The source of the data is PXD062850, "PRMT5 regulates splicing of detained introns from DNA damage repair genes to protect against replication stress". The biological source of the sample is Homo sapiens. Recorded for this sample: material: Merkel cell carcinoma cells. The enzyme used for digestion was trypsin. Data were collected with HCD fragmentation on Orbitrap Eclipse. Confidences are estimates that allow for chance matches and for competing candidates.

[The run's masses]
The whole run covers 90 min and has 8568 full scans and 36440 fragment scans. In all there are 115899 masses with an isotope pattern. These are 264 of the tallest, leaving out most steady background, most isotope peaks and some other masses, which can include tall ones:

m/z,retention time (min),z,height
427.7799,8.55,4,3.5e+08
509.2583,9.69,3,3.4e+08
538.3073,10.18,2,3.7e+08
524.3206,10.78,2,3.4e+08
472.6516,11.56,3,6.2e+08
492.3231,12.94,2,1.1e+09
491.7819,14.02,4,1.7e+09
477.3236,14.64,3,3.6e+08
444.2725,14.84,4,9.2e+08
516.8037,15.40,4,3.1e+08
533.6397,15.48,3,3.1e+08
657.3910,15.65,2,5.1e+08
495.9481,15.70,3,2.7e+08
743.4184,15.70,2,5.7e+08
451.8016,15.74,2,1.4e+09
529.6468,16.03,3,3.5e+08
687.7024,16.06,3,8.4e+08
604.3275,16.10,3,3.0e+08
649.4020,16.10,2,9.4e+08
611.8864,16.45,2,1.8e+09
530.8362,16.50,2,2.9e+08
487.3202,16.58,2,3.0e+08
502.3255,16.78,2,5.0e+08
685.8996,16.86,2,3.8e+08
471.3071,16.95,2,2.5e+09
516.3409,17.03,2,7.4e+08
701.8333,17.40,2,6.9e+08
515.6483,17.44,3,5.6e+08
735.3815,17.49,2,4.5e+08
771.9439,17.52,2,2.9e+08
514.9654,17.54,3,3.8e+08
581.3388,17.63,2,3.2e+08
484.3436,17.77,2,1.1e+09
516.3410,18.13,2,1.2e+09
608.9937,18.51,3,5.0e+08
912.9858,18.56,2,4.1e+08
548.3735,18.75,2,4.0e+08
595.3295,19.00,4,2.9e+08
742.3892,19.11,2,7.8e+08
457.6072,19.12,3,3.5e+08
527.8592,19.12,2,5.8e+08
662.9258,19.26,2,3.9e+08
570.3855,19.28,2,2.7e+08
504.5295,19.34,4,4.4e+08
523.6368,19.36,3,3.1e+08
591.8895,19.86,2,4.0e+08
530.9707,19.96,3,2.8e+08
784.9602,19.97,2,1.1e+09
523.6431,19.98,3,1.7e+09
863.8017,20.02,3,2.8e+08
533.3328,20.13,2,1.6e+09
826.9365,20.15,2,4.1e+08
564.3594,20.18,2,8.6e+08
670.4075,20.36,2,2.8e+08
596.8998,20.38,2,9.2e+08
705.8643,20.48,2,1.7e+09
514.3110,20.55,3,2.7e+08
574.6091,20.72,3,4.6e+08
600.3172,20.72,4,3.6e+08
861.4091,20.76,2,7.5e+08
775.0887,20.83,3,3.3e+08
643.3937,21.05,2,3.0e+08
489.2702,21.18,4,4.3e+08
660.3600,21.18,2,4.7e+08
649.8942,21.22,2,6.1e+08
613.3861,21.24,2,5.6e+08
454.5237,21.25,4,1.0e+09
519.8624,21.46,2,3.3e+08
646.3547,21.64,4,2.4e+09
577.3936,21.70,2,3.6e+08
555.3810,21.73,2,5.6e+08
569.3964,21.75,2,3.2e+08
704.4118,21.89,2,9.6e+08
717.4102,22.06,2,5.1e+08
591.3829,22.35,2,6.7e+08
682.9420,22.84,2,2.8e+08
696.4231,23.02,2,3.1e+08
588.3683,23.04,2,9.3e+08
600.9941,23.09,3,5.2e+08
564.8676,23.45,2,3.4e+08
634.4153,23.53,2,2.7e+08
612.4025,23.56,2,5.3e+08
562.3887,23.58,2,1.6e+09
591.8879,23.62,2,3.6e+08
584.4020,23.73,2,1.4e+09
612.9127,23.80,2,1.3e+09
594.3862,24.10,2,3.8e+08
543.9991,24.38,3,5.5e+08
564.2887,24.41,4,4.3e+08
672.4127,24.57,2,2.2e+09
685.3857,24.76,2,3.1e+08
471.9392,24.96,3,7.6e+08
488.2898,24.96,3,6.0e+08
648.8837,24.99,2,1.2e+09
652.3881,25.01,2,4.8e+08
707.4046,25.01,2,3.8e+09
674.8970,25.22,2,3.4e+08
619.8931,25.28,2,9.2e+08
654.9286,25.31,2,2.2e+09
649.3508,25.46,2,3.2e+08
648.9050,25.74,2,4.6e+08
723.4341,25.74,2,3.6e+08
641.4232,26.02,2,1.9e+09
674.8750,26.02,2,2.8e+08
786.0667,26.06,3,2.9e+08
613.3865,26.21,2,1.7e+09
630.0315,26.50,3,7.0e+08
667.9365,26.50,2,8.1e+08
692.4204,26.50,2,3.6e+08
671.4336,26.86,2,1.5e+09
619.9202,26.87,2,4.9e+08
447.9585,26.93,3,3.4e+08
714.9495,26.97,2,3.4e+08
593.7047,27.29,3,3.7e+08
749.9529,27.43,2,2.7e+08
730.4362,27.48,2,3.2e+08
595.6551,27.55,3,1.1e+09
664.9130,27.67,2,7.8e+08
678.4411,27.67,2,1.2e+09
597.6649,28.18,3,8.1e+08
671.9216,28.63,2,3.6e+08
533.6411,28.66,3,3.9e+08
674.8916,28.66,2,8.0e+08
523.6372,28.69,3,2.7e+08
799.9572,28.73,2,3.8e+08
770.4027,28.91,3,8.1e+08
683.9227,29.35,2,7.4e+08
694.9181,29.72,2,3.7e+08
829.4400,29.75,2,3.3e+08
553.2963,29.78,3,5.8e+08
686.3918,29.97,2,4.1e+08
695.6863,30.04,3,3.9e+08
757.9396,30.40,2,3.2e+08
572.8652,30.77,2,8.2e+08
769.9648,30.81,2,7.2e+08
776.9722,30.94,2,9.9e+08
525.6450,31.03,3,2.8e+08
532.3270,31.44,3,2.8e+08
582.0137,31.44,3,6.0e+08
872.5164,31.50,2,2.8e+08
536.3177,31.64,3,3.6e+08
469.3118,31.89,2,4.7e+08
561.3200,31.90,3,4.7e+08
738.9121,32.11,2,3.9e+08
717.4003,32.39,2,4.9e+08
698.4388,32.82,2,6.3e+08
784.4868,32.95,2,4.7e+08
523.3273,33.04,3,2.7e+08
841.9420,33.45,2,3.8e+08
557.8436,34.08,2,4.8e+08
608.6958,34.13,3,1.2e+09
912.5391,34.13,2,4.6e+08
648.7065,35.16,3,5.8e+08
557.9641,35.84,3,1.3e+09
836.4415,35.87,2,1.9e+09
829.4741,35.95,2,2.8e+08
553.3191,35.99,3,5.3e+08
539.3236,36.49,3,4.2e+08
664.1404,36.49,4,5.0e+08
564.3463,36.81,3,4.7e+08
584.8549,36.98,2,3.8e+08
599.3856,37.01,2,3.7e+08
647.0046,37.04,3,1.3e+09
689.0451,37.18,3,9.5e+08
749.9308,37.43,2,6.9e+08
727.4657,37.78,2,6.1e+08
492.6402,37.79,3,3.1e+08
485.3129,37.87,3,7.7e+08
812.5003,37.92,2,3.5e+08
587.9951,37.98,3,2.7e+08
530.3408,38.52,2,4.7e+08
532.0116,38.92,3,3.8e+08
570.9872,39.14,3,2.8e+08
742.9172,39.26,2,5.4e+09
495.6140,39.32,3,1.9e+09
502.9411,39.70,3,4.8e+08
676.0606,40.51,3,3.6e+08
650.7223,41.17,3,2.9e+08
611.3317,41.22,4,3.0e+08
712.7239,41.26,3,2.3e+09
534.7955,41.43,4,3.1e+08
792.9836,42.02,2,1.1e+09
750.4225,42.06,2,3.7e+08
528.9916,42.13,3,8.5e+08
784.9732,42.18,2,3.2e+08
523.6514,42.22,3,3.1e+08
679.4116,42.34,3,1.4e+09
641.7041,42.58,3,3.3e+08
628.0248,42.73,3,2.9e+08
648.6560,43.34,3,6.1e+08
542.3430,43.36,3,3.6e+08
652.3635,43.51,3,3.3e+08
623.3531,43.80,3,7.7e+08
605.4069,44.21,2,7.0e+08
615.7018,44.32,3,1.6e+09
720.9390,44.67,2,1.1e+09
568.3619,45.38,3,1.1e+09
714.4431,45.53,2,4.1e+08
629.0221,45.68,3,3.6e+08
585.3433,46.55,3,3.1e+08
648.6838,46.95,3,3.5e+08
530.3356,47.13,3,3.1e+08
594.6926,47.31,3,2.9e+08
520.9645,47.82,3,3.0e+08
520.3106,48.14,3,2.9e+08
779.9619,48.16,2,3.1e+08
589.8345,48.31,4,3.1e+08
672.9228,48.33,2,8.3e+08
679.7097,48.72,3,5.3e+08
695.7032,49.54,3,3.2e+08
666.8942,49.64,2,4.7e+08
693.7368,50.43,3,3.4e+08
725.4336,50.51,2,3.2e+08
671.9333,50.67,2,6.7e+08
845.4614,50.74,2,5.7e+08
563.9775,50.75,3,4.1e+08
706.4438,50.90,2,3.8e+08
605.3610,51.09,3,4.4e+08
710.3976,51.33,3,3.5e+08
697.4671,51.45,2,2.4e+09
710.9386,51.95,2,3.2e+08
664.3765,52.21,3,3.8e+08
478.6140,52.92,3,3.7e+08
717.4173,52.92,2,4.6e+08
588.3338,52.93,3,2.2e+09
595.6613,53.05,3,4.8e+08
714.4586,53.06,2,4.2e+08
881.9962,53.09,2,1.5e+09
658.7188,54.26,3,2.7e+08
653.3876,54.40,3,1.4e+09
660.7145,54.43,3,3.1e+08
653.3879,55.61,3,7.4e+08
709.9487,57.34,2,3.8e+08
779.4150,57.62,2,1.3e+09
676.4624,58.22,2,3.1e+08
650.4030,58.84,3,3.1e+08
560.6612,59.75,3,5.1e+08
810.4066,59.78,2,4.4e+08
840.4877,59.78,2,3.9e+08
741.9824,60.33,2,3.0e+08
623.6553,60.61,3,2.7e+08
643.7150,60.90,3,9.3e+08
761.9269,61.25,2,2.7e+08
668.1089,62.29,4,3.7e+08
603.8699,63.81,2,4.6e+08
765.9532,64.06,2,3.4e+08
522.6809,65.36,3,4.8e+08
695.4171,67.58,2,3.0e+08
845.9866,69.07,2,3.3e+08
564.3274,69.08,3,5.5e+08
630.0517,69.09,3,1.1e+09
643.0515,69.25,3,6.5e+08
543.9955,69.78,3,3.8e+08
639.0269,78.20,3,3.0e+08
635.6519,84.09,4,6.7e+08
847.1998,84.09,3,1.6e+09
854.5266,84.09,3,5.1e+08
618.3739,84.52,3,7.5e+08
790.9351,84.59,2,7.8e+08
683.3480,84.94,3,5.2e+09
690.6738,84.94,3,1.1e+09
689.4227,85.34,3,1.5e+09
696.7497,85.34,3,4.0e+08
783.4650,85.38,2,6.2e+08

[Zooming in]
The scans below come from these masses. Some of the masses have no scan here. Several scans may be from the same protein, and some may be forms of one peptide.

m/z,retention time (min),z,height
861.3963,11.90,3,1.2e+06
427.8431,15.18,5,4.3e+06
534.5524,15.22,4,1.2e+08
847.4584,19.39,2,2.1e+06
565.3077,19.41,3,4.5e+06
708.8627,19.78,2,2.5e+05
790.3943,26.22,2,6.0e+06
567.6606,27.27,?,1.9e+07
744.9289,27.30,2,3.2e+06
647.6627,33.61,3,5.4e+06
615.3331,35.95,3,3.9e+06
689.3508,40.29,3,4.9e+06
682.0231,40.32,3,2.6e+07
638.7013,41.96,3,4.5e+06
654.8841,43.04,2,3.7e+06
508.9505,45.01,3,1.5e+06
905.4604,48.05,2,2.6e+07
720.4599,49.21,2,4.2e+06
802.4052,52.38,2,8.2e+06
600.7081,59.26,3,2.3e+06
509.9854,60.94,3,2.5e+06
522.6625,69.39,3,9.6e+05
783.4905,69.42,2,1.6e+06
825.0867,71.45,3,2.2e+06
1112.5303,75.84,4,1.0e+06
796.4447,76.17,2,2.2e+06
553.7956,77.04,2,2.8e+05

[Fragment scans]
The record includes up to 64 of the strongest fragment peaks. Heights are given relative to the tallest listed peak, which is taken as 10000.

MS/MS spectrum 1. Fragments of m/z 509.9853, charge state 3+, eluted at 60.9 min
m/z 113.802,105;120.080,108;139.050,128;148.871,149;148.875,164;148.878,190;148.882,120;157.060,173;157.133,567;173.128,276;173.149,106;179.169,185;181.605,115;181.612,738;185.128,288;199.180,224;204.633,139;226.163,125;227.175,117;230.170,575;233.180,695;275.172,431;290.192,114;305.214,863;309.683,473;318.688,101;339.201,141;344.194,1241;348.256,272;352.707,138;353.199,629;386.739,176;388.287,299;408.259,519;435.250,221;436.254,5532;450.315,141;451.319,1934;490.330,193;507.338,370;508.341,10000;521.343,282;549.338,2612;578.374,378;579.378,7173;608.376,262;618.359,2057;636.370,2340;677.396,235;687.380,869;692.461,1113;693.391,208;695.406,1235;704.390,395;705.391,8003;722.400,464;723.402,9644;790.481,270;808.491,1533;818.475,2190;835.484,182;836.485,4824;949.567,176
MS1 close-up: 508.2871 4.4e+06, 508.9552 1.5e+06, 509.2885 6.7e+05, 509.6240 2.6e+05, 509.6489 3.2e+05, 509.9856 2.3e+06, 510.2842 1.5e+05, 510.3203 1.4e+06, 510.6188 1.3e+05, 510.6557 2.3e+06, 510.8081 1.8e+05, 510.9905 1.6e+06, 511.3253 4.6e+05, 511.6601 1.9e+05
Marked peaks:
451.319	y1
226.163	y1^2+
508.341	y2
579.378	y3
290.192	y3^2+
692.461	y4
436.254	b1
549.338	b2
636.370	b3
723.402	b4
836.485	b5
949.567	b6
490.330	y2-H2O
618.359	b3-H2O
705.391	b4-H2O
818.475	b5-H2O
408.259	a1
521.343	a2
608.376	a3
695.406	a4
808.491	a5
157.133	internal LA-CO
185.128	internal LA
199.180	internal LL-CO
227.175	internal LL
305.214	cleaved tag
Candidate sequences:
1. [+304.2071]-MLSSLLAGK[+304.2071]	secure, 99%

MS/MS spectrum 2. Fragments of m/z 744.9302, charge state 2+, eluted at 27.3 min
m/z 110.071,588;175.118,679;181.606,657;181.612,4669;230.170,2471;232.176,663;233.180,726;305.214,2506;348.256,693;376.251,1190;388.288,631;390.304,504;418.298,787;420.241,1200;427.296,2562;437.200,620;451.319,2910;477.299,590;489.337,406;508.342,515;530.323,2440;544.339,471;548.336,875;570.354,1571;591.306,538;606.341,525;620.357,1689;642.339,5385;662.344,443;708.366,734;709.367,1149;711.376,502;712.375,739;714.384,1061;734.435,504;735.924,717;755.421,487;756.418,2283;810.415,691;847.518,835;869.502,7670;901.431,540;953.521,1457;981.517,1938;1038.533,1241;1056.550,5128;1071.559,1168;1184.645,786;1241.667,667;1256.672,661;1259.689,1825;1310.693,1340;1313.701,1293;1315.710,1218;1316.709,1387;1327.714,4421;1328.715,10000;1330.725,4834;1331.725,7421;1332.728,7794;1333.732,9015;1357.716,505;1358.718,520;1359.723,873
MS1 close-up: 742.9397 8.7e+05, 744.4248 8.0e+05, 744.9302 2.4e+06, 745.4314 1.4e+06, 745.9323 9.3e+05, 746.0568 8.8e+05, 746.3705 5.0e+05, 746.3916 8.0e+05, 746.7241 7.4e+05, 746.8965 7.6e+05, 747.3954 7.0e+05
Marked peaks:
451.319	y1
508.342	y2
756.418	y4
869.502	y5
1071.559	y7
418.298	b1
620.357	b3
981.517	b6
1038.533	b7
642.339	y3-NH3
390.304	a1
953.521	a6
735.924	precursor-H2O^2+
305.214	cleaved tag
Candidate sequences:
1. [+304.2071]-LSDIPEGK[+304.2071] with a sodium ion in place of a proton (+21.982 Da); the site is not settled	probable, 90%

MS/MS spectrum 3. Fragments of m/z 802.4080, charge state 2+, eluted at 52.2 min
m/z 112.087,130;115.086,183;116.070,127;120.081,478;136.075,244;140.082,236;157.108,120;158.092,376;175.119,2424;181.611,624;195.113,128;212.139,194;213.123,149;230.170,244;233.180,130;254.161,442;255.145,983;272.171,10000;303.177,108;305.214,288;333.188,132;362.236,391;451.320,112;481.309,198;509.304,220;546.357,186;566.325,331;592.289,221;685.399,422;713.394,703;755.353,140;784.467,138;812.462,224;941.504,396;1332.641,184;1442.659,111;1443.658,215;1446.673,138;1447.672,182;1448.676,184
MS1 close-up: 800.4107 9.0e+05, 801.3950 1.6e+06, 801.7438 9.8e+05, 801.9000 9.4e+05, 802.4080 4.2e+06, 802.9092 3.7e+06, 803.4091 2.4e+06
Marked peaks:
175.119	y1
272.171	y2
362.236	b1
509.304	b2
566.325	b3
713.394	b4
812.462	b5
941.504	b6
1332.641	b9
157.108	y1-H2O
158.092	y1-NH3
254.161	y2-H2O
255.145	y2-NH3
481.309	a2
685.399	a4
784.467	a5
112.087	imm. R-NH3
120.081	imm. F
305.214	cleaved tag
Candidate sequences:
1. [+304.2071]-GFGFVEFEDPR	secure, 99%

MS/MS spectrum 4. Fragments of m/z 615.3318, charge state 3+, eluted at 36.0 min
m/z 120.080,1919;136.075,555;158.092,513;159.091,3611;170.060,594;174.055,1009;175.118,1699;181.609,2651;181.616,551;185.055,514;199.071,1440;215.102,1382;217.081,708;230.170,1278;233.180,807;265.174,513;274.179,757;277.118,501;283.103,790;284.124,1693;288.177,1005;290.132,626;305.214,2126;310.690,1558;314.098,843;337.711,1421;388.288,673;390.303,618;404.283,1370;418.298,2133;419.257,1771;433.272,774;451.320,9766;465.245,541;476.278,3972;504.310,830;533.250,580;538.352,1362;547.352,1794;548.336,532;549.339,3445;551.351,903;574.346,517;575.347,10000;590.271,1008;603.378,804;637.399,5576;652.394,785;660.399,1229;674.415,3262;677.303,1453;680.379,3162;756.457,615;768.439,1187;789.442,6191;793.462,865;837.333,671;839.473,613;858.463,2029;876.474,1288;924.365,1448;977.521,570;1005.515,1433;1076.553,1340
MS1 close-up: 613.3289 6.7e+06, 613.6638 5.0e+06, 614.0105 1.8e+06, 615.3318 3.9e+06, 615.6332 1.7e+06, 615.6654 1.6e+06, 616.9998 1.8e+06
Marked peaks:
451.320	y1
637.399	y2
768.439	y3
839.473	y4
419.257	b1
476.278	b2
575.347	b3
674.415	b4
789.442	b5
876.474	b6
1005.515	b7
1076.553	b8
310.690	y2-NH3^2+
858.463	b6-H2O
547.352	a3
977.521	a7
199.071	internal SE-H2O
215.102	internal VD
217.081	internal SE
159.091	imm. W
305.214	cleaved tag
Candidate sequences:
1. [+304.2071]-NGVVDSEAMWK[+304.2071]	secure, 99%

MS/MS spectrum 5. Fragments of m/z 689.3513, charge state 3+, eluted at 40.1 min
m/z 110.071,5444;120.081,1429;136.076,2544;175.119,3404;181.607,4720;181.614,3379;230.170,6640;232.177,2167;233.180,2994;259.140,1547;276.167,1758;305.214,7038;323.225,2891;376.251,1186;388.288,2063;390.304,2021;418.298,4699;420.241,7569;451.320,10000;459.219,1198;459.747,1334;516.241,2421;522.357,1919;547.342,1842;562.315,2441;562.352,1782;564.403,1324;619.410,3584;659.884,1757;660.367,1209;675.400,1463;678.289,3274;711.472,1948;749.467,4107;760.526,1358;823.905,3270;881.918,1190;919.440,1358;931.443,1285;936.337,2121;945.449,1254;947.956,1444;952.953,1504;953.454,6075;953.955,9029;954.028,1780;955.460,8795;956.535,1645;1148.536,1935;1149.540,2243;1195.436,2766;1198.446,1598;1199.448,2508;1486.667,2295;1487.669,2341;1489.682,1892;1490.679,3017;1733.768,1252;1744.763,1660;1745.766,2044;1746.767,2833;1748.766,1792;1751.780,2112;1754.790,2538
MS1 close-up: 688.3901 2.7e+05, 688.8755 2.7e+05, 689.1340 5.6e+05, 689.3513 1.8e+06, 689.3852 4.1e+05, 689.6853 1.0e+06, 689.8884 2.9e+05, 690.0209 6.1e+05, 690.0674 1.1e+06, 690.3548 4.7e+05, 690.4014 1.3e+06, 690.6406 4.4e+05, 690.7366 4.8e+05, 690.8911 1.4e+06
Marked peaks:
451.320	y1
564.403	y2
711.472	y3
823.905	y12^2+
420.241	b1
120.081	imm. F
136.076	imm. Y
305.214	cleaved tag
Candidate sequences:
1. [+304.2071]-DMGGYSTTTDFIK[+304.2071], carrying a sodium ion in place of a proton (+21.982 Da) at an undetermined site	uncertain, 40%

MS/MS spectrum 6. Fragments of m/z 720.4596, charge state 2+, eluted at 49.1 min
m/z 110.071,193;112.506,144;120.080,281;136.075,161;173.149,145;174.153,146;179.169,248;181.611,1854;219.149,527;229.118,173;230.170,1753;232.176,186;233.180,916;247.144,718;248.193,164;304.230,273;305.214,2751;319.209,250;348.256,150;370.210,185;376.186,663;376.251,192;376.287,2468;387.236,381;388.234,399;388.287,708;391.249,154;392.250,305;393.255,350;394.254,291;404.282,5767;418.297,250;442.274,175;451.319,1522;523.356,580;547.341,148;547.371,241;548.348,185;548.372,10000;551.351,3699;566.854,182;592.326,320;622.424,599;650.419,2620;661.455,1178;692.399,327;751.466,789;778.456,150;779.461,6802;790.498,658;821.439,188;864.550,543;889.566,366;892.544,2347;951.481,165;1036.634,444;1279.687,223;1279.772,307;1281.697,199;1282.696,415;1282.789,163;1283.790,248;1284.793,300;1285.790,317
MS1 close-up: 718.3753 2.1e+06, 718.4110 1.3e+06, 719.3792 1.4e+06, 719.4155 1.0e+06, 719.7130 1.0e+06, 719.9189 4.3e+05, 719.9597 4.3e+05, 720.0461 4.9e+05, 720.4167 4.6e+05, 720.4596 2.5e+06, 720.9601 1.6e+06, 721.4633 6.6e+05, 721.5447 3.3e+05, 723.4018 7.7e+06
Marked peaks:
451.319	y1
548.372	y2
661.455	y3
790.498	y4
889.566	y5
1036.634	y6
404.282	b1
551.351	b2
650.419	b3
779.461	b4
892.544	b5
387.236	y4-NH3^2+
376.287	a1
523.356	a2
622.424	a3
751.466	a4
864.550	a5
219.149	internal FV-CO
229.118	internal VE
247.144	internal FV
376.186	internal FVE
120.080	imm. F
305.214	cleaved tag
Candidate sequences:
1. [+304.2071]-VFVEIPK[+304.2071]	secure, 99%

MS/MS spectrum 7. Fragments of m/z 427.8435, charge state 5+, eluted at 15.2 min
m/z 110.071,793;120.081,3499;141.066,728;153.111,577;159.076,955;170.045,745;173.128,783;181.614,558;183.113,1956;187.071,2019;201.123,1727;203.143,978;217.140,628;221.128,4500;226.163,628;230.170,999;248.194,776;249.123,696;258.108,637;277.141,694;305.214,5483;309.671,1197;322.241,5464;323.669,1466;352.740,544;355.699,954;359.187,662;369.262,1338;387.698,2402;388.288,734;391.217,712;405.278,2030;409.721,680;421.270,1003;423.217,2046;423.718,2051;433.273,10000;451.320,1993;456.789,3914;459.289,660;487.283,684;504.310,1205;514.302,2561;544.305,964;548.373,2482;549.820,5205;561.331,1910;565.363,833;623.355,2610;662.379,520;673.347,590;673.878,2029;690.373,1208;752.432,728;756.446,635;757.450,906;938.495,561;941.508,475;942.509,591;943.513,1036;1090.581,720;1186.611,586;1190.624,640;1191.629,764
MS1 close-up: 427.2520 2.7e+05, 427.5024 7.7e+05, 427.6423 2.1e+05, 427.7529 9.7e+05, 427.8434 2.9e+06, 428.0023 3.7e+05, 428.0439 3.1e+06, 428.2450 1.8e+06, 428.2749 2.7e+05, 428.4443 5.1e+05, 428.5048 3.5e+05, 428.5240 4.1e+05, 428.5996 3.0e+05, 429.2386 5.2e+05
Marked peaks:
451.320	y1
226.163	y1^2+
548.373	y2
352.740	y3^2+
421.270	y4^2+
456.789	y5^2+
514.302	y6^2+
549.820	y7^2+
623.355	y8^2+
673.878	y9^2+
433.273	b1
504.310	b2
561.331	b3
690.373	b4
487.283	b2-NH3
544.305	b3-NH3
673.347	b4-NH3
1090.581	b8-H2O
405.278	a1
662.379	a4
159.076	internal GE-CO
173.128	internal VT-CO
183.113	internal VT-H2O
187.071	internal GE
201.123	internal VT
221.128	internal TF-CO
249.123	internal TF
258.108	internal AGE
391.217	internal HRP
110.071	imm. H
120.081	imm. F
305.214	cleaved tag
Candidate sequences:
1. [+304.2071]-QAGEVTFADAHRPK[+304.2071]	secure, 99%

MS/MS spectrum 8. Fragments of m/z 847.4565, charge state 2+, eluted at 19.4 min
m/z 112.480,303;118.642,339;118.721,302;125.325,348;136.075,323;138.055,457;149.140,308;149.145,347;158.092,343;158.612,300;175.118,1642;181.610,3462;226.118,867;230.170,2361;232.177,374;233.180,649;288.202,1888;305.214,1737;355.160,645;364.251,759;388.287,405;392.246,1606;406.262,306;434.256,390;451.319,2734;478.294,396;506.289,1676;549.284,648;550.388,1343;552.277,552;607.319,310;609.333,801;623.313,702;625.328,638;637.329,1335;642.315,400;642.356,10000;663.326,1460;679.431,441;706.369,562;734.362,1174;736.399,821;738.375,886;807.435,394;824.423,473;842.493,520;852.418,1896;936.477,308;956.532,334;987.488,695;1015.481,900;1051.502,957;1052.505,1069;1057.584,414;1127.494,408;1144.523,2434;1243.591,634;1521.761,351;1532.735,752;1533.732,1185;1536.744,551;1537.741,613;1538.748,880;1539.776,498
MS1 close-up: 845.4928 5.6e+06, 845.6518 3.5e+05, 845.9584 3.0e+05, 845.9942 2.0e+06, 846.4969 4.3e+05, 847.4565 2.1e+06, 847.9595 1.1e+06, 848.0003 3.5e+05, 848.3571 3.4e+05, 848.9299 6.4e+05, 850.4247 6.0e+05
Marked peaks:
451.319	y1
550.388	y2
679.431	y3
842.493	y4
956.532	y5
1057.584	y6
392.246	b1
506.289	b2
637.329	b3
738.375	b4
852.418	b5
1015.481	b6
1144.523	b7
1243.591	b8
1127.494	b7-NH3
364.251	a1
478.294	a2
609.333	a3
824.423	a5
987.488	a6
136.075	imm. Y
305.214	cleaved tag
Candidate sequences:
1. [+304.2071]-SNMTNYEVK[+304.2071]	secure, 99%

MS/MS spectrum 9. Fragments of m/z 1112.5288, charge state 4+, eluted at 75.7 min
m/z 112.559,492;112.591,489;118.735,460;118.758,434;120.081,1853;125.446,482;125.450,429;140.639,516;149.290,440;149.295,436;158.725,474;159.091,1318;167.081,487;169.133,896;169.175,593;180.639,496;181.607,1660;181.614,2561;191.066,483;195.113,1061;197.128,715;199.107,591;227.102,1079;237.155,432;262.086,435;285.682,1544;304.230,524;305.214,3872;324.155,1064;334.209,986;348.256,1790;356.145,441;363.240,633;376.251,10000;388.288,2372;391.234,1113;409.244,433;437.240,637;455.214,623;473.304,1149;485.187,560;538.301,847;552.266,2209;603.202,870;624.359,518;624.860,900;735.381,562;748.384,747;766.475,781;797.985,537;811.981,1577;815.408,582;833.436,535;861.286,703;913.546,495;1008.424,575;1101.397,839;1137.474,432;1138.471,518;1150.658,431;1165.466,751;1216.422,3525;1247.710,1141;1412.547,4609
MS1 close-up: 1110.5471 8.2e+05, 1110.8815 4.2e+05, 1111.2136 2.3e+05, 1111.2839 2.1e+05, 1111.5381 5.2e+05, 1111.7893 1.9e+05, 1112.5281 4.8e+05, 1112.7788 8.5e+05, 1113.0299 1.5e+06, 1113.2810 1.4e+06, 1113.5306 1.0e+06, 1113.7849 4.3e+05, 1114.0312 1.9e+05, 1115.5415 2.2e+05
Marked peaks:
191.066	y2
603.202	y6
861.286	y8
1216.422	y11
1412.547	y13
376.251	b1
473.304	b2
766.475	b5
913.546	b6
811.981	b9^2+
348.256	a1
169.133	internal PV-CO
195.113	internal PP
197.128	internal PV
199.107	internal PE-CO
227.102	internal PE
262.086	internal TC[+57.0215]
324.155	internal PPE
356.145	internal PEE
391.234	internal PPPV
437.240	internal PPEI
455.214	internal PEID
485.187	internal PEEE
538.301	internal PPPVF
552.266	internal PPEID
120.081	imm. F
159.091	imm. W
305.214	cleaved tag
Candidate sequences:
1. [+304.2071]-APPPVFYNK[+304.2071]PPEIDITC[+57.0215]WDADPVPEEEEGFEGGD + a sodium ion in place of a proton (+21.982 Da) (site open)	uncertain, 40%

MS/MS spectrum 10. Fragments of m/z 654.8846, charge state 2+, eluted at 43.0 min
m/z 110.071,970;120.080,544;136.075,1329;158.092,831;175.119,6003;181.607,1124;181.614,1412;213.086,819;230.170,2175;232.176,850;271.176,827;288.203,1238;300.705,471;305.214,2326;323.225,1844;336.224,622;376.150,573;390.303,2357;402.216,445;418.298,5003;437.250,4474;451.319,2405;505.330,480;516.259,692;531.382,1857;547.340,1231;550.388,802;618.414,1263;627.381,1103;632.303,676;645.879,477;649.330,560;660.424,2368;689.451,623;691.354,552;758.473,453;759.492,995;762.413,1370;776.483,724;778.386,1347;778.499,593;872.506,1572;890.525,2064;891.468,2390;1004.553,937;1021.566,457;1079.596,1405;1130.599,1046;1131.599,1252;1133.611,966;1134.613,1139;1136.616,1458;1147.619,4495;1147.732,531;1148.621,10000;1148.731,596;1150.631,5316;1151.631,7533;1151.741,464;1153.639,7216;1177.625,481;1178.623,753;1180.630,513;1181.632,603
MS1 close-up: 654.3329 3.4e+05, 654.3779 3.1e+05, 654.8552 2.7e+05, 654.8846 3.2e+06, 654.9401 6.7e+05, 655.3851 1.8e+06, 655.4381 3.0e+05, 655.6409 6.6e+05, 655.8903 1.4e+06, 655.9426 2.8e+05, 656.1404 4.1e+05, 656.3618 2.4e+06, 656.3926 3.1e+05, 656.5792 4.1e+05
Marked peaks:
175.119	y1
288.203	y2
691.354	y6
778.386	y7
891.468	y8
418.298	b1
531.382	b2
618.414	b3
689.451	b4
776.483	b5
890.525	b6
1021.566	b7
158.092	y1-NH3
271.176	y2-NH3
402.216	y3-NH3
516.259	y4-NH3
758.473	b5-H2O
390.303	a1
645.879	precursor-H2O^2+
305.214	cleaved tag
Candidate sequences:
1. [+304.2071]-LLSASNMLR	secure, 99%

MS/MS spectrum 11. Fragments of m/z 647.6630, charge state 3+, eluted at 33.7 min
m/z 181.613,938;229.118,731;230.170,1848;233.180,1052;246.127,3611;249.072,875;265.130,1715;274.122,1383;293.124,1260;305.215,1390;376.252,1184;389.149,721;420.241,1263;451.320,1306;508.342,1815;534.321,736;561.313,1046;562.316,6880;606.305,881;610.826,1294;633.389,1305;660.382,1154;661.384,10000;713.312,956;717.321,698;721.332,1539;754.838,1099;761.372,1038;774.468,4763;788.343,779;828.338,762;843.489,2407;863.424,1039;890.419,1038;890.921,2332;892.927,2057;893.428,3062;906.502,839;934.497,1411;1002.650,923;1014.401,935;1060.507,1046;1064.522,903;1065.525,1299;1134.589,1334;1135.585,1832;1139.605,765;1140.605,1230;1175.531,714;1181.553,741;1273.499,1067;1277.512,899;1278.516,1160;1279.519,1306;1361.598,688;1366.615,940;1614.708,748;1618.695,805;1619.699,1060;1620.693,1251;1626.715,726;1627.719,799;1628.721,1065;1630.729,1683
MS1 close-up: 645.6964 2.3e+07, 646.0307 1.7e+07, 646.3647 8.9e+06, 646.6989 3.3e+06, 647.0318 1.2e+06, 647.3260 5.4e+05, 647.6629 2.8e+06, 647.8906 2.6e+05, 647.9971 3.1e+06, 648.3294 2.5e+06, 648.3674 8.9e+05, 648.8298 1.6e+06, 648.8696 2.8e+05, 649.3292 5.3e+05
Marked peaks:
451.320	y1
508.342	y2
610.826	y8^2+
761.372	y11^2+
420.241	b1
606.305	b3
721.332	b4
305.215	cleaved tag
Candidate sequences:
1. [+304.2071]-DADDAVYELDGK[+304.2071], carrying a sodium ion in place of a proton (+21.982 Da) at an undetermined site	uncertain, 40%

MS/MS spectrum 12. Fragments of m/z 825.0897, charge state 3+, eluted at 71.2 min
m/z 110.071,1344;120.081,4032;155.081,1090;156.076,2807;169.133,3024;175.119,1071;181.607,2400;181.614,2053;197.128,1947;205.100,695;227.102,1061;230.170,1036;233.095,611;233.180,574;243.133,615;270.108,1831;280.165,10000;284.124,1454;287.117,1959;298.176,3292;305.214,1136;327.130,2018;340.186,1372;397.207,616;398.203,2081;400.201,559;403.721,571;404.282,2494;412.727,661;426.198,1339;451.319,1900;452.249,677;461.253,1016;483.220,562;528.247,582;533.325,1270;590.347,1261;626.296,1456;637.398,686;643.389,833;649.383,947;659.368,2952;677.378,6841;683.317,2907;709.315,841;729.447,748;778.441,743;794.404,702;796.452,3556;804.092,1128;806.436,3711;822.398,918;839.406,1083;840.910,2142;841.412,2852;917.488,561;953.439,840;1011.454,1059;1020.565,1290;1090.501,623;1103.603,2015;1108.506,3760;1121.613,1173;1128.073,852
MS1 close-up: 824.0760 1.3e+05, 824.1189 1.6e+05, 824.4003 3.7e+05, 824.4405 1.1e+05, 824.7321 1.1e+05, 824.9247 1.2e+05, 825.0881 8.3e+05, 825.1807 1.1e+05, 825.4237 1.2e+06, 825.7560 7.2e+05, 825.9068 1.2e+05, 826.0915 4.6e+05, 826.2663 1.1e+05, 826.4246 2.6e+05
Marked peaks:
156.076	y1
287.117	y2
400.201	y3
626.296	y5
683.317	y6
839.406	y8
1011.454	y10
1108.506	y11
404.282	b1
533.325	b2
590.347	b3
677.378	b4
1020.565	b7
1121.613	b8
1090.501	y11-H2O
659.368	b4-H2O
806.436	b5-H2O
1103.603	b8-H2O
649.383	a4
155.081	internal PG
169.133	internal PV-CO
197.128	internal PV
205.100	internal TM-CO
227.102	internal PE
233.095	internal TM
243.133	internal EL
270.108	internal PGD
280.165	internal PVT-H2O
284.124	internal GPE
298.176	internal PVT
327.130	internal PGDG
340.186	internal PEL
397.207	internal GPEL
426.198	internal PGDGV
483.220	internal PGDGVG
110.071	imm. H
120.081	imm. F
305.214	cleaved tag
Candidate sequences:
1. [+304.2071]-VEGSFPVTMLPGDGVGPELMH	secure, 99%

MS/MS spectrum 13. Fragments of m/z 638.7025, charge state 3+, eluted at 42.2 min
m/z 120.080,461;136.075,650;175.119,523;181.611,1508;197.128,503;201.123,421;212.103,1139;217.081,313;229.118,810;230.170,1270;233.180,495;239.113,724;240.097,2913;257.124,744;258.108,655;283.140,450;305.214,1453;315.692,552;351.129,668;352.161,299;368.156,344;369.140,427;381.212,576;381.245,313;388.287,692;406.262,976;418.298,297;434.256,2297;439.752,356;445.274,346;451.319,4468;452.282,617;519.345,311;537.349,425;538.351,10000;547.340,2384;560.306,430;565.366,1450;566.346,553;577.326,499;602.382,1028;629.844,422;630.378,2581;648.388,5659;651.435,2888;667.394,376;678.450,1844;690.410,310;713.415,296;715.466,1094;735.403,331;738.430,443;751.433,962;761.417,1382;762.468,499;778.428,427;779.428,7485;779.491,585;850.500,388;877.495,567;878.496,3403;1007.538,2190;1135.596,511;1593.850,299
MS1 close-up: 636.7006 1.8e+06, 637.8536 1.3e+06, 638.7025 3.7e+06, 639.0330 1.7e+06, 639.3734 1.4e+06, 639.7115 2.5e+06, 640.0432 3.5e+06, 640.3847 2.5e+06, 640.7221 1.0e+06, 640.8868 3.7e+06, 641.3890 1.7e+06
Marked peaks:
451.319	y1
538.351	y2
651.435	y3
779.491	y4
434.256	b1
547.340	b2
648.388	b3
779.428	b4
878.496	b5
1007.538	b6
1135.596	b7
762.468	y4-NH3
381.245	y4-H2O^2+
445.274	y5-H2O^2+
630.378	b3-H2O
761.417	b4-H2O
406.262	a1
519.345	a2
751.433	a4
850.500	a5
201.123	internal IS
229.118	internal VE
240.097	internal EQ-H2O
257.124	internal QQ
258.108	internal EQ
305.214	cleaved tag
Candidate sequences:
1. [+304.2071]-EITMVEQQISK[+304.2071]	secure, 99%

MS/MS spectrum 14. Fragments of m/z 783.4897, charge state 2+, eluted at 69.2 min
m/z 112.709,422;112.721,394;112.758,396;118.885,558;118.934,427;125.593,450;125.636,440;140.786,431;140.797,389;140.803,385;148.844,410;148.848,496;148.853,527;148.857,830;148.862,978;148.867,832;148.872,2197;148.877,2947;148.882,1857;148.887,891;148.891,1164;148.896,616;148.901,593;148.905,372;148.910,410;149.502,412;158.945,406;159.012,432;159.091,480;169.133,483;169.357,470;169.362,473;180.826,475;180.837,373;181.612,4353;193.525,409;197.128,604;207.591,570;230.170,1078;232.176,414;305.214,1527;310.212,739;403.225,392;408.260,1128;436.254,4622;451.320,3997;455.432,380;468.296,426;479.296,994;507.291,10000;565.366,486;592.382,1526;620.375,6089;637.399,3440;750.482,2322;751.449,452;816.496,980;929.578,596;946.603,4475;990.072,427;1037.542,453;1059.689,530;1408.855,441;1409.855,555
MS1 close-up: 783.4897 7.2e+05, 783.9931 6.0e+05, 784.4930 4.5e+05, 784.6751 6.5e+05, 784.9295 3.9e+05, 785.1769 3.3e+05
Marked peaks:
451.320	y1
637.399	y2
750.482	y3
946.603	y5
1059.689	y6
436.254	b1
507.291	b2
620.375	b3
816.496	b5
929.578	b6
408.260	a1
479.296	a2
592.382	a3
169.133	internal PV-CO
197.128	internal PV
310.212	internal IPV
159.091	imm. W
305.214	cleaved tag
Candidate sequences:
1. [+304.2071]-MAIPVLWK[+304.2071]	secure, 98%

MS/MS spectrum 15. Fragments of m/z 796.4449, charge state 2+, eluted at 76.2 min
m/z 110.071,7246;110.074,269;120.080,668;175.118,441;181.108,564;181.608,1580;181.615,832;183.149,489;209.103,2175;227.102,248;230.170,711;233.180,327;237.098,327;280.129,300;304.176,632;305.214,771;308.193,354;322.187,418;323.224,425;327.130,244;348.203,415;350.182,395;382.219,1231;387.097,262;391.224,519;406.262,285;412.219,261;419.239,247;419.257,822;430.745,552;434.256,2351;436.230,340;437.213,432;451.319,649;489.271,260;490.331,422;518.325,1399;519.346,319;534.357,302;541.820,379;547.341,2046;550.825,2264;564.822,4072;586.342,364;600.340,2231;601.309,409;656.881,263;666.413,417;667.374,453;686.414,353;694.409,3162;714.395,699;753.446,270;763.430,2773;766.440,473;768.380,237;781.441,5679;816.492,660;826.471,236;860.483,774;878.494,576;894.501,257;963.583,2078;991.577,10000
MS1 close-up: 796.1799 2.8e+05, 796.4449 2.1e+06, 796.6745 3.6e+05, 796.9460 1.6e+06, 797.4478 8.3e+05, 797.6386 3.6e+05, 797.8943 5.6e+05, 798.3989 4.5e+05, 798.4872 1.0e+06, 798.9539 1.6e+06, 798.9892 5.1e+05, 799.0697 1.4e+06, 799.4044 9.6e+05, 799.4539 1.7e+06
Marked peaks:
280.129	y2
601.309	y5
714.395	y6
434.256	b1
547.341	b2
694.409	b3
781.441	b4
878.494	b5
991.577	b6
564.822	b7^2+
600.340	b8^2+
656.881	b9^2+
763.430	b4-H2O
860.483	b5-H2O
406.262	a1
519.346	a2
666.413	a3
753.446	a4
963.583	a6
181.108	internal HA-CO
209.103	internal HA
322.187	internal LHA
348.203	internal PLH
419.239	internal PLHA
436.230	internal HALN
110.071	imm. H
120.080	imm. F
305.214	cleaved tag
Candidate sequences:
1. [+304.2071]-ELFSPLHALNF	secure, 99%

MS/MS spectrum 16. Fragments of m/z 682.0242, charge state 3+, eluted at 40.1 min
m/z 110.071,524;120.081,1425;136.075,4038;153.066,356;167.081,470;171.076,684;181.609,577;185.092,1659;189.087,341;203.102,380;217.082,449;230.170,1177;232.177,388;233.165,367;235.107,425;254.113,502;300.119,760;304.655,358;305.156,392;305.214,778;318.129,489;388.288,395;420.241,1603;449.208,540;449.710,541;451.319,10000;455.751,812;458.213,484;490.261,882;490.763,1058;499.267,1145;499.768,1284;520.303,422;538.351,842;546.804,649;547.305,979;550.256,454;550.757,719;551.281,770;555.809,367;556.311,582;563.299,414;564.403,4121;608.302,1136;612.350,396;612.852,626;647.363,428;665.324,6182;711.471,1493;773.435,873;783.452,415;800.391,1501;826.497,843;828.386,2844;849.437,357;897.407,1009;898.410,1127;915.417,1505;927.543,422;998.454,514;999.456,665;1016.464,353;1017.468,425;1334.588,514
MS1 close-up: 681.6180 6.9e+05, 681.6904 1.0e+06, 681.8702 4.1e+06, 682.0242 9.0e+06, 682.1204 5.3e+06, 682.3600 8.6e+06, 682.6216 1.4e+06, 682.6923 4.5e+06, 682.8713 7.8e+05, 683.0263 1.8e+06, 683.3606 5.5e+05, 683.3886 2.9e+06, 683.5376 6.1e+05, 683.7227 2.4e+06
Marked peaks:
451.319	y1
564.403	y2
711.471	y3
826.497	y4
927.543	y5
420.241	b1
551.281	b2
608.302	b3
665.324	b4
828.386	b5
915.417	b6
1016.464	b7
897.407	b6-H2O
998.454	b7-H2O
800.391	a5
171.076	internal ST-H2O
185.092	internal TT-H2O
189.087	internal ST
203.102	internal TT
217.082	internal TD
300.119	internal TTD-H2O
318.129	internal TTD
120.081	imm. F
136.075	imm. Y
305.214	cleaved tag
898.410	b6-H2O M+1
1017.468	b7 M+1
Candidate sequences:
1. [+304.2071]-DMGGYSTTTDFIK[+304.2071]	secure, 99%

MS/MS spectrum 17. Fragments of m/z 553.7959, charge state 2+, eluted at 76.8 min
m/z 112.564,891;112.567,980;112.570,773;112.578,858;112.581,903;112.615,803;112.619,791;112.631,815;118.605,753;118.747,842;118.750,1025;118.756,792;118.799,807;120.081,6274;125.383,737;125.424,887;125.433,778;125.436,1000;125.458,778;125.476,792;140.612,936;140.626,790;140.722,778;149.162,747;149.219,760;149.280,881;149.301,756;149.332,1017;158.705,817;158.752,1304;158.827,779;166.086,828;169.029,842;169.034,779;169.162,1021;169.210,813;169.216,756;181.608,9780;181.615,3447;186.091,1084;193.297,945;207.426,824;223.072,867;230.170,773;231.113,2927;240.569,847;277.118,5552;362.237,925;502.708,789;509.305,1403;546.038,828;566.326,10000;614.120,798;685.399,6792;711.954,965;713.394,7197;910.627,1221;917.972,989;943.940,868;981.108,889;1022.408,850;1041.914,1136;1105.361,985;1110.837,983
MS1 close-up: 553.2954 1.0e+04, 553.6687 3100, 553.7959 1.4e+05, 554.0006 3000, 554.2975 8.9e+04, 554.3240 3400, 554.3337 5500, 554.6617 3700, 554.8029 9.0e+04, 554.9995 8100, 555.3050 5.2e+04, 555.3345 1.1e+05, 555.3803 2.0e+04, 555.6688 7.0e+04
Relative to scan 3, the neutral mass is about 497.22 Da lighter. Shared peaks include scan 3's b1, b2, b3 and b4.
Marked peaks:
166.086	y1
362.237	b1
509.305	b2
566.326	b3
713.394	b4
277.118	y2-H2O
685.399	a4
120.081	imm. F
Candidate sequences:
1. [+304.2071]-GFGFVEF	probable, 90%

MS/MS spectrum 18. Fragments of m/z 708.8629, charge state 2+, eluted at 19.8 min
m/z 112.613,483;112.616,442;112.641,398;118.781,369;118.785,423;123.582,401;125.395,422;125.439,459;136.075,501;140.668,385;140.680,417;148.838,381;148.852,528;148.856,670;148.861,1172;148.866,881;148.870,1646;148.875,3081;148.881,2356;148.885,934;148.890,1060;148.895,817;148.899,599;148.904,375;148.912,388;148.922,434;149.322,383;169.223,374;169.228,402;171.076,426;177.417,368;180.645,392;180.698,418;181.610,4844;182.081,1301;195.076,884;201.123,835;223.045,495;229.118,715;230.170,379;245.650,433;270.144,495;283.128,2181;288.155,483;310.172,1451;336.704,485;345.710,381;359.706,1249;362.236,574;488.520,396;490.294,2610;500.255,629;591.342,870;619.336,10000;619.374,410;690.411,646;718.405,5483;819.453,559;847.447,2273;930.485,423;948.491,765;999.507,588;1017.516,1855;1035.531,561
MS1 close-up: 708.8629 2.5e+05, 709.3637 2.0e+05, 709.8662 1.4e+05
Marked peaks:
182.081	y1
283.128	y2
362.236	b1
490.294	b2
619.336	b3
718.405	b4
847.447	b5
948.491	b6
1035.531	b7
930.485	b6-H2O
1017.516	b7-H2O
591.342	a3
690.411	a4
819.453	a5
201.123	internal VT
229.118	internal EV
270.144	internal TSV-H2O
288.155	internal TSV
136.075	imm. Y
Candidate sequences:
1. [+304.2071]-GQEVETSVTY	secure, 99%

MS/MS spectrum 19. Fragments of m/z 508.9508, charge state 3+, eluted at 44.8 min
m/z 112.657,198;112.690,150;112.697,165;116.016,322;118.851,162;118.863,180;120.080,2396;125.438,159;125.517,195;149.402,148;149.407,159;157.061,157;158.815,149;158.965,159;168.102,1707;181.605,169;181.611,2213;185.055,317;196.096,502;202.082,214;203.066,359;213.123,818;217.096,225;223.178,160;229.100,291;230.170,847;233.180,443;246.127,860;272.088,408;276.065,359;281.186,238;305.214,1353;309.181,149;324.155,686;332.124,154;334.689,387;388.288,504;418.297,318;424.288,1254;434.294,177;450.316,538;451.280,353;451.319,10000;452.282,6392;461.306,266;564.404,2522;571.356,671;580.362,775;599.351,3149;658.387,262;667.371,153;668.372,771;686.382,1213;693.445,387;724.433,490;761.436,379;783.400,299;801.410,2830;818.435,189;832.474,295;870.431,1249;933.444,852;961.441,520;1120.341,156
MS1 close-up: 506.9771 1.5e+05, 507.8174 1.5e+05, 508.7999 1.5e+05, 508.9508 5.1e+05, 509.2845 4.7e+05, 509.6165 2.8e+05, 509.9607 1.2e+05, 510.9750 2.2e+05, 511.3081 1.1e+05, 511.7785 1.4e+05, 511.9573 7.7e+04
Marked peaks:
451.319	y1
564.404	y2
724.433	y3
452.282	b1
599.351	b2
686.382	b3
801.410	b4
961.441	b5
434.294	y1-NH3
668.372	b3-H2O
783.400	b4-H2O
424.288	a1
571.356	a2
658.387	a3
933.444	a5
185.055	internal SD-H2O
203.066	internal SD
276.065	internal DC[+57.0215]
120.080	imm. F
305.214	cleaved tag
Candidate sequences:
1. [+304.2071]-FFSDC[+57.0215]LK[+304.2071]	secure, 99%

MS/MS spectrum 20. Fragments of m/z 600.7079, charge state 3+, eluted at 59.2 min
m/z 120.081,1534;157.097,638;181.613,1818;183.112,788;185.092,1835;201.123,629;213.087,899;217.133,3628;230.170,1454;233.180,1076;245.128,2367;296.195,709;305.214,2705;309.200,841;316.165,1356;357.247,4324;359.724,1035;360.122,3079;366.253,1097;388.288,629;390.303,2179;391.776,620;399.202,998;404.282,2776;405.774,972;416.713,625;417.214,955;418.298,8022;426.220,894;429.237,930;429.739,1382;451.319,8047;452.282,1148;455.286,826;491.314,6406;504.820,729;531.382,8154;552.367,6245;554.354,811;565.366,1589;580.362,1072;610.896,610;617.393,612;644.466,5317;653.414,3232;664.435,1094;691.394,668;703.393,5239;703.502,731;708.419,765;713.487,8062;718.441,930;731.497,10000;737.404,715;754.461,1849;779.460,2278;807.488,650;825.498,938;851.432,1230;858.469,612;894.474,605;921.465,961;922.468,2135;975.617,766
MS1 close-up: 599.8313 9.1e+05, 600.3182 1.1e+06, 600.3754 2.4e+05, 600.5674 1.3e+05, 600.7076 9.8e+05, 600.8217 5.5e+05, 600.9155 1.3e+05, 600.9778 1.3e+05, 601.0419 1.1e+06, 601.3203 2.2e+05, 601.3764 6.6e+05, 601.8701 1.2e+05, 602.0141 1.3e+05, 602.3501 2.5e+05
Marked peaks:
451.319	y1
552.367	y2
653.414	y3
754.461	y4
825.498	y5
418.298	b1
531.382	b2
644.466	b3
731.497	b4
975.617	b6
807.488	y5-H2O
713.487	b4-H2O
390.303	a1
703.502	a4
157.097	internal SP-CO
183.112	internal LS-H2O
185.092	internal SP
201.123	internal LS
217.133	internal PF-CO
245.128	internal PF
316.165	internal PFA
417.214	internal PFAT
120.081	imm. F
305.214	cleaved tag
Candidate sequences:
1. [+304.2071]-IILSPFATTTK[+304.2071]	secure, 99%

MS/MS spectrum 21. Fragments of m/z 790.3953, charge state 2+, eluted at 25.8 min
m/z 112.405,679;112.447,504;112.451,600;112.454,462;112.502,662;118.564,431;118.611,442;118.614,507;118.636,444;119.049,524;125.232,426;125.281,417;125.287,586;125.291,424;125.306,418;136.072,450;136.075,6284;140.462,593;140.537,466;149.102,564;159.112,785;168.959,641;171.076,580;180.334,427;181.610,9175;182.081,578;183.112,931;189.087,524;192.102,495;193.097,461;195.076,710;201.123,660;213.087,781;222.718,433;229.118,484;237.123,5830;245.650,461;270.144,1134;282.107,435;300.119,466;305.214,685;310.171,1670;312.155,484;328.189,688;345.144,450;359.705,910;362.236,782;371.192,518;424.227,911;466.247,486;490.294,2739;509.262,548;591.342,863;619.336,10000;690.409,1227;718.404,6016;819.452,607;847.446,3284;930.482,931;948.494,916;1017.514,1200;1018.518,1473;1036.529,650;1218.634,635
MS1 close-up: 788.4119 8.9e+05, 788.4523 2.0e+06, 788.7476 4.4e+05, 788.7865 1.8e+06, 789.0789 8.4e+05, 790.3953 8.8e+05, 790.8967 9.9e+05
Compared with scan 18, the neutral mass is about 163.06 Da heavier. The peaks in common include scan 18's b1, b2, b3, b4, b5, b6 and y1.
Marked peaks:
182.081	y1
345.144	y2
362.236	b1
490.294	b2
619.336	b3
718.404	b4
847.446	b5
948.494	b6
930.482	b6-H2O
1017.514	b7-H2O
591.342	a3
690.409	a4
819.452	a5
171.076	internal TS-H2O
183.112	internal VT-H2O
189.087	internal TS
201.123	internal VT
229.118	internal EV
136.075	imm. Y
305.214	cleaved tag
1018.518	b7-H2O M+1
Candidate sequences:
1. [+304.2071]-GQEVETSVTYY	secure, 99%

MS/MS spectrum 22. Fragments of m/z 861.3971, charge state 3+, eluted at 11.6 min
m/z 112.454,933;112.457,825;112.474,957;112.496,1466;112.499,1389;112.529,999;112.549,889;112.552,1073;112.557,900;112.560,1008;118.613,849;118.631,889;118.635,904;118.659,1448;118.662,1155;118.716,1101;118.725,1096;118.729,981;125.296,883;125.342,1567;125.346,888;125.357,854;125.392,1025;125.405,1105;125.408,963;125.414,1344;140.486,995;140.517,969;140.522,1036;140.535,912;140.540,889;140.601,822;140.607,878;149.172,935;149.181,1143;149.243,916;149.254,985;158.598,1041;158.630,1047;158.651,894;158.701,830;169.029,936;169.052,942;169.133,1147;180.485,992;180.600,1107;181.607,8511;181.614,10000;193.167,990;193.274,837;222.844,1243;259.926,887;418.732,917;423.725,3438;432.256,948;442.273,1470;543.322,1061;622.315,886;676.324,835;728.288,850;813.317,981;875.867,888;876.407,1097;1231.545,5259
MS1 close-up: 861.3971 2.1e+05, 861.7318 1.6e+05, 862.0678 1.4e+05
Marked peaks:
432.256	y4
876.407	y8
1231.545	y11
442.273	b1
543.322	b2
676.324	b9^2+
423.725	b5-H2O^2+
Candidate sequences:
1. [+304.2071]-HTYGTMNNQPEEGEEESGLR	probable, 90%

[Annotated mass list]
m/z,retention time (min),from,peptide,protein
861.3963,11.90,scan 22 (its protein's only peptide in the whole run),[+304.2071]-HTYGTMNNQPEEGEEESGLR,TMEM63C (rests on one peptide)
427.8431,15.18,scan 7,[+304.2071]-QAGEVTFADAHRPK[+304.2071],SRSF5
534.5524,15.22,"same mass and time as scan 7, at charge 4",[+304.2071]-QAGEVTFADAHRPK[+304.2071],SRSF5
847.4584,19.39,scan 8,[+304.2071]-SNMTNYEVK[+304.2071],SH3BP4
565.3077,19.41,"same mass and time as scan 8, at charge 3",[+304.2071]-SNMTNYEVK[+304.2071],SH3BP4
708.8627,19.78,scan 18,[+304.2071]-GQEVETSVTY,CYB5B
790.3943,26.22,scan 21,[+304.2071]-GQEVETSVTYY,CYB5B
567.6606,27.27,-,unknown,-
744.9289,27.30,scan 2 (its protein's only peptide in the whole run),[+304.2071]-LSDIPEGK[+304.2071] + a sodium ion in place of a proton (+21.982 Da) (site open),UQCRFS1 (or a close relative) (rests on one peptide)
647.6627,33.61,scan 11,[+304.2071]-DADDAVYELDGK[+304.2071] with a sodium ion in place of a proton (+21.982 Da) (unlocalised) (only a guess),"SRSF5, if the peptide is right"
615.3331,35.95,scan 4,[+304.2071]-NGVVDSEAMWK[+304.2071],SH3BP4
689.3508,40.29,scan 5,"[+304.2071]-DMGGYSTTTDFIK[+304.2071], carrying a sodium ion in place of a proton (+21.982 Da) at an undetermined site (only a guess)","IDH3B, if the peptide is right"
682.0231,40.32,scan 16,[+304.2071]-DMGGYSTTTDFIK[+304.2071],IDH3B
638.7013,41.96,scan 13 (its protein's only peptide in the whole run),[+304.2071]-EITMVEQQISK[+304.2071],NCOR2 (rests on one peptide)
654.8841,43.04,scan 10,[+304.2071]-LLSASNMLR,IDH3B
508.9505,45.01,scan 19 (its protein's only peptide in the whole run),[+304.2071]-FFSDC[+57.0215]LK[+304.2071],DPP10 (rests on one peptide)
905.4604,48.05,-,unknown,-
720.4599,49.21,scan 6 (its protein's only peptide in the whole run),[+304.2071]-VFVEIPK[+304.2071],GZF1 (rests on one peptide)
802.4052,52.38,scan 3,[+304.2071]-GFGFVEFEDPR,SRSF5
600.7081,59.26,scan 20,[+304.2071]-IILSPFATTTK[+304.2071],SH3BP4
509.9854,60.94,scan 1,[+304.2071]-MLSSLLAGK[+304.2071],CBS
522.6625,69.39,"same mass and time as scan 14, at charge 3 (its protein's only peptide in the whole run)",[+304.2071]-MAIPVLWK[+304.2071],MBD4 (rests on one peptide)
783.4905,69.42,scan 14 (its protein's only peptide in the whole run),[+304.2071]-MAIPVLWK[+304.2071],MBD4 (rests on one peptide)
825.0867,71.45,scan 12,[+304.2071]-VEGSFPVTMLPGDGVGPELMH,IDH3B
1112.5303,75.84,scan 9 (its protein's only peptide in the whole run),[+304.2071]-APPPVFYNK[+304.2071]PPEIDITC[+57.0215]WDADPVPEEEEGFEGGD with a sodium ion in place of a proton (+21.982 Da) (unlocalised) (only a guess),"DBN1, if the peptide is right (rests on one peptide)"
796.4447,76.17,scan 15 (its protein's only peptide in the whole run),[+304.2071]-ELFSPLHALNF,PAFAH1B3 (or a close relative) (rests on one peptide)
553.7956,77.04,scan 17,[+304.2071]-GFGFVEF,SRSF5

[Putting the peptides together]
- Scans 3, 7 and 17: 3 peptides of Serine/arginine-rich splicing factor 5 (SRSF5, Q13243). These scans cover residues 38-48 and 130-143 of its 272 residues. Scan 11 may belong here too.
- Scans 4, 8 and 20: 3 peptides of SH3 domain-binding protein 4 (SH3BP4, Q9P0V3). These scans cover residues 543-551, 634-644 and 883-893 of its 963 residues.
- Scans 10, 12 and 16: 3 peptides of Isocitrate dehydrogenase [NAD] subunit beta, mitochondrial (IDH3B, O43837). These scans cover residues 45-65, 326-334 and 362-374 of its 385 residues. Scan 5 may belong here too.
- Scans 18 and 21: 2 peptides of Cytochrome b5 type B (CYB5B, O43169). These scans cover residues 17-27 of its 150 residues.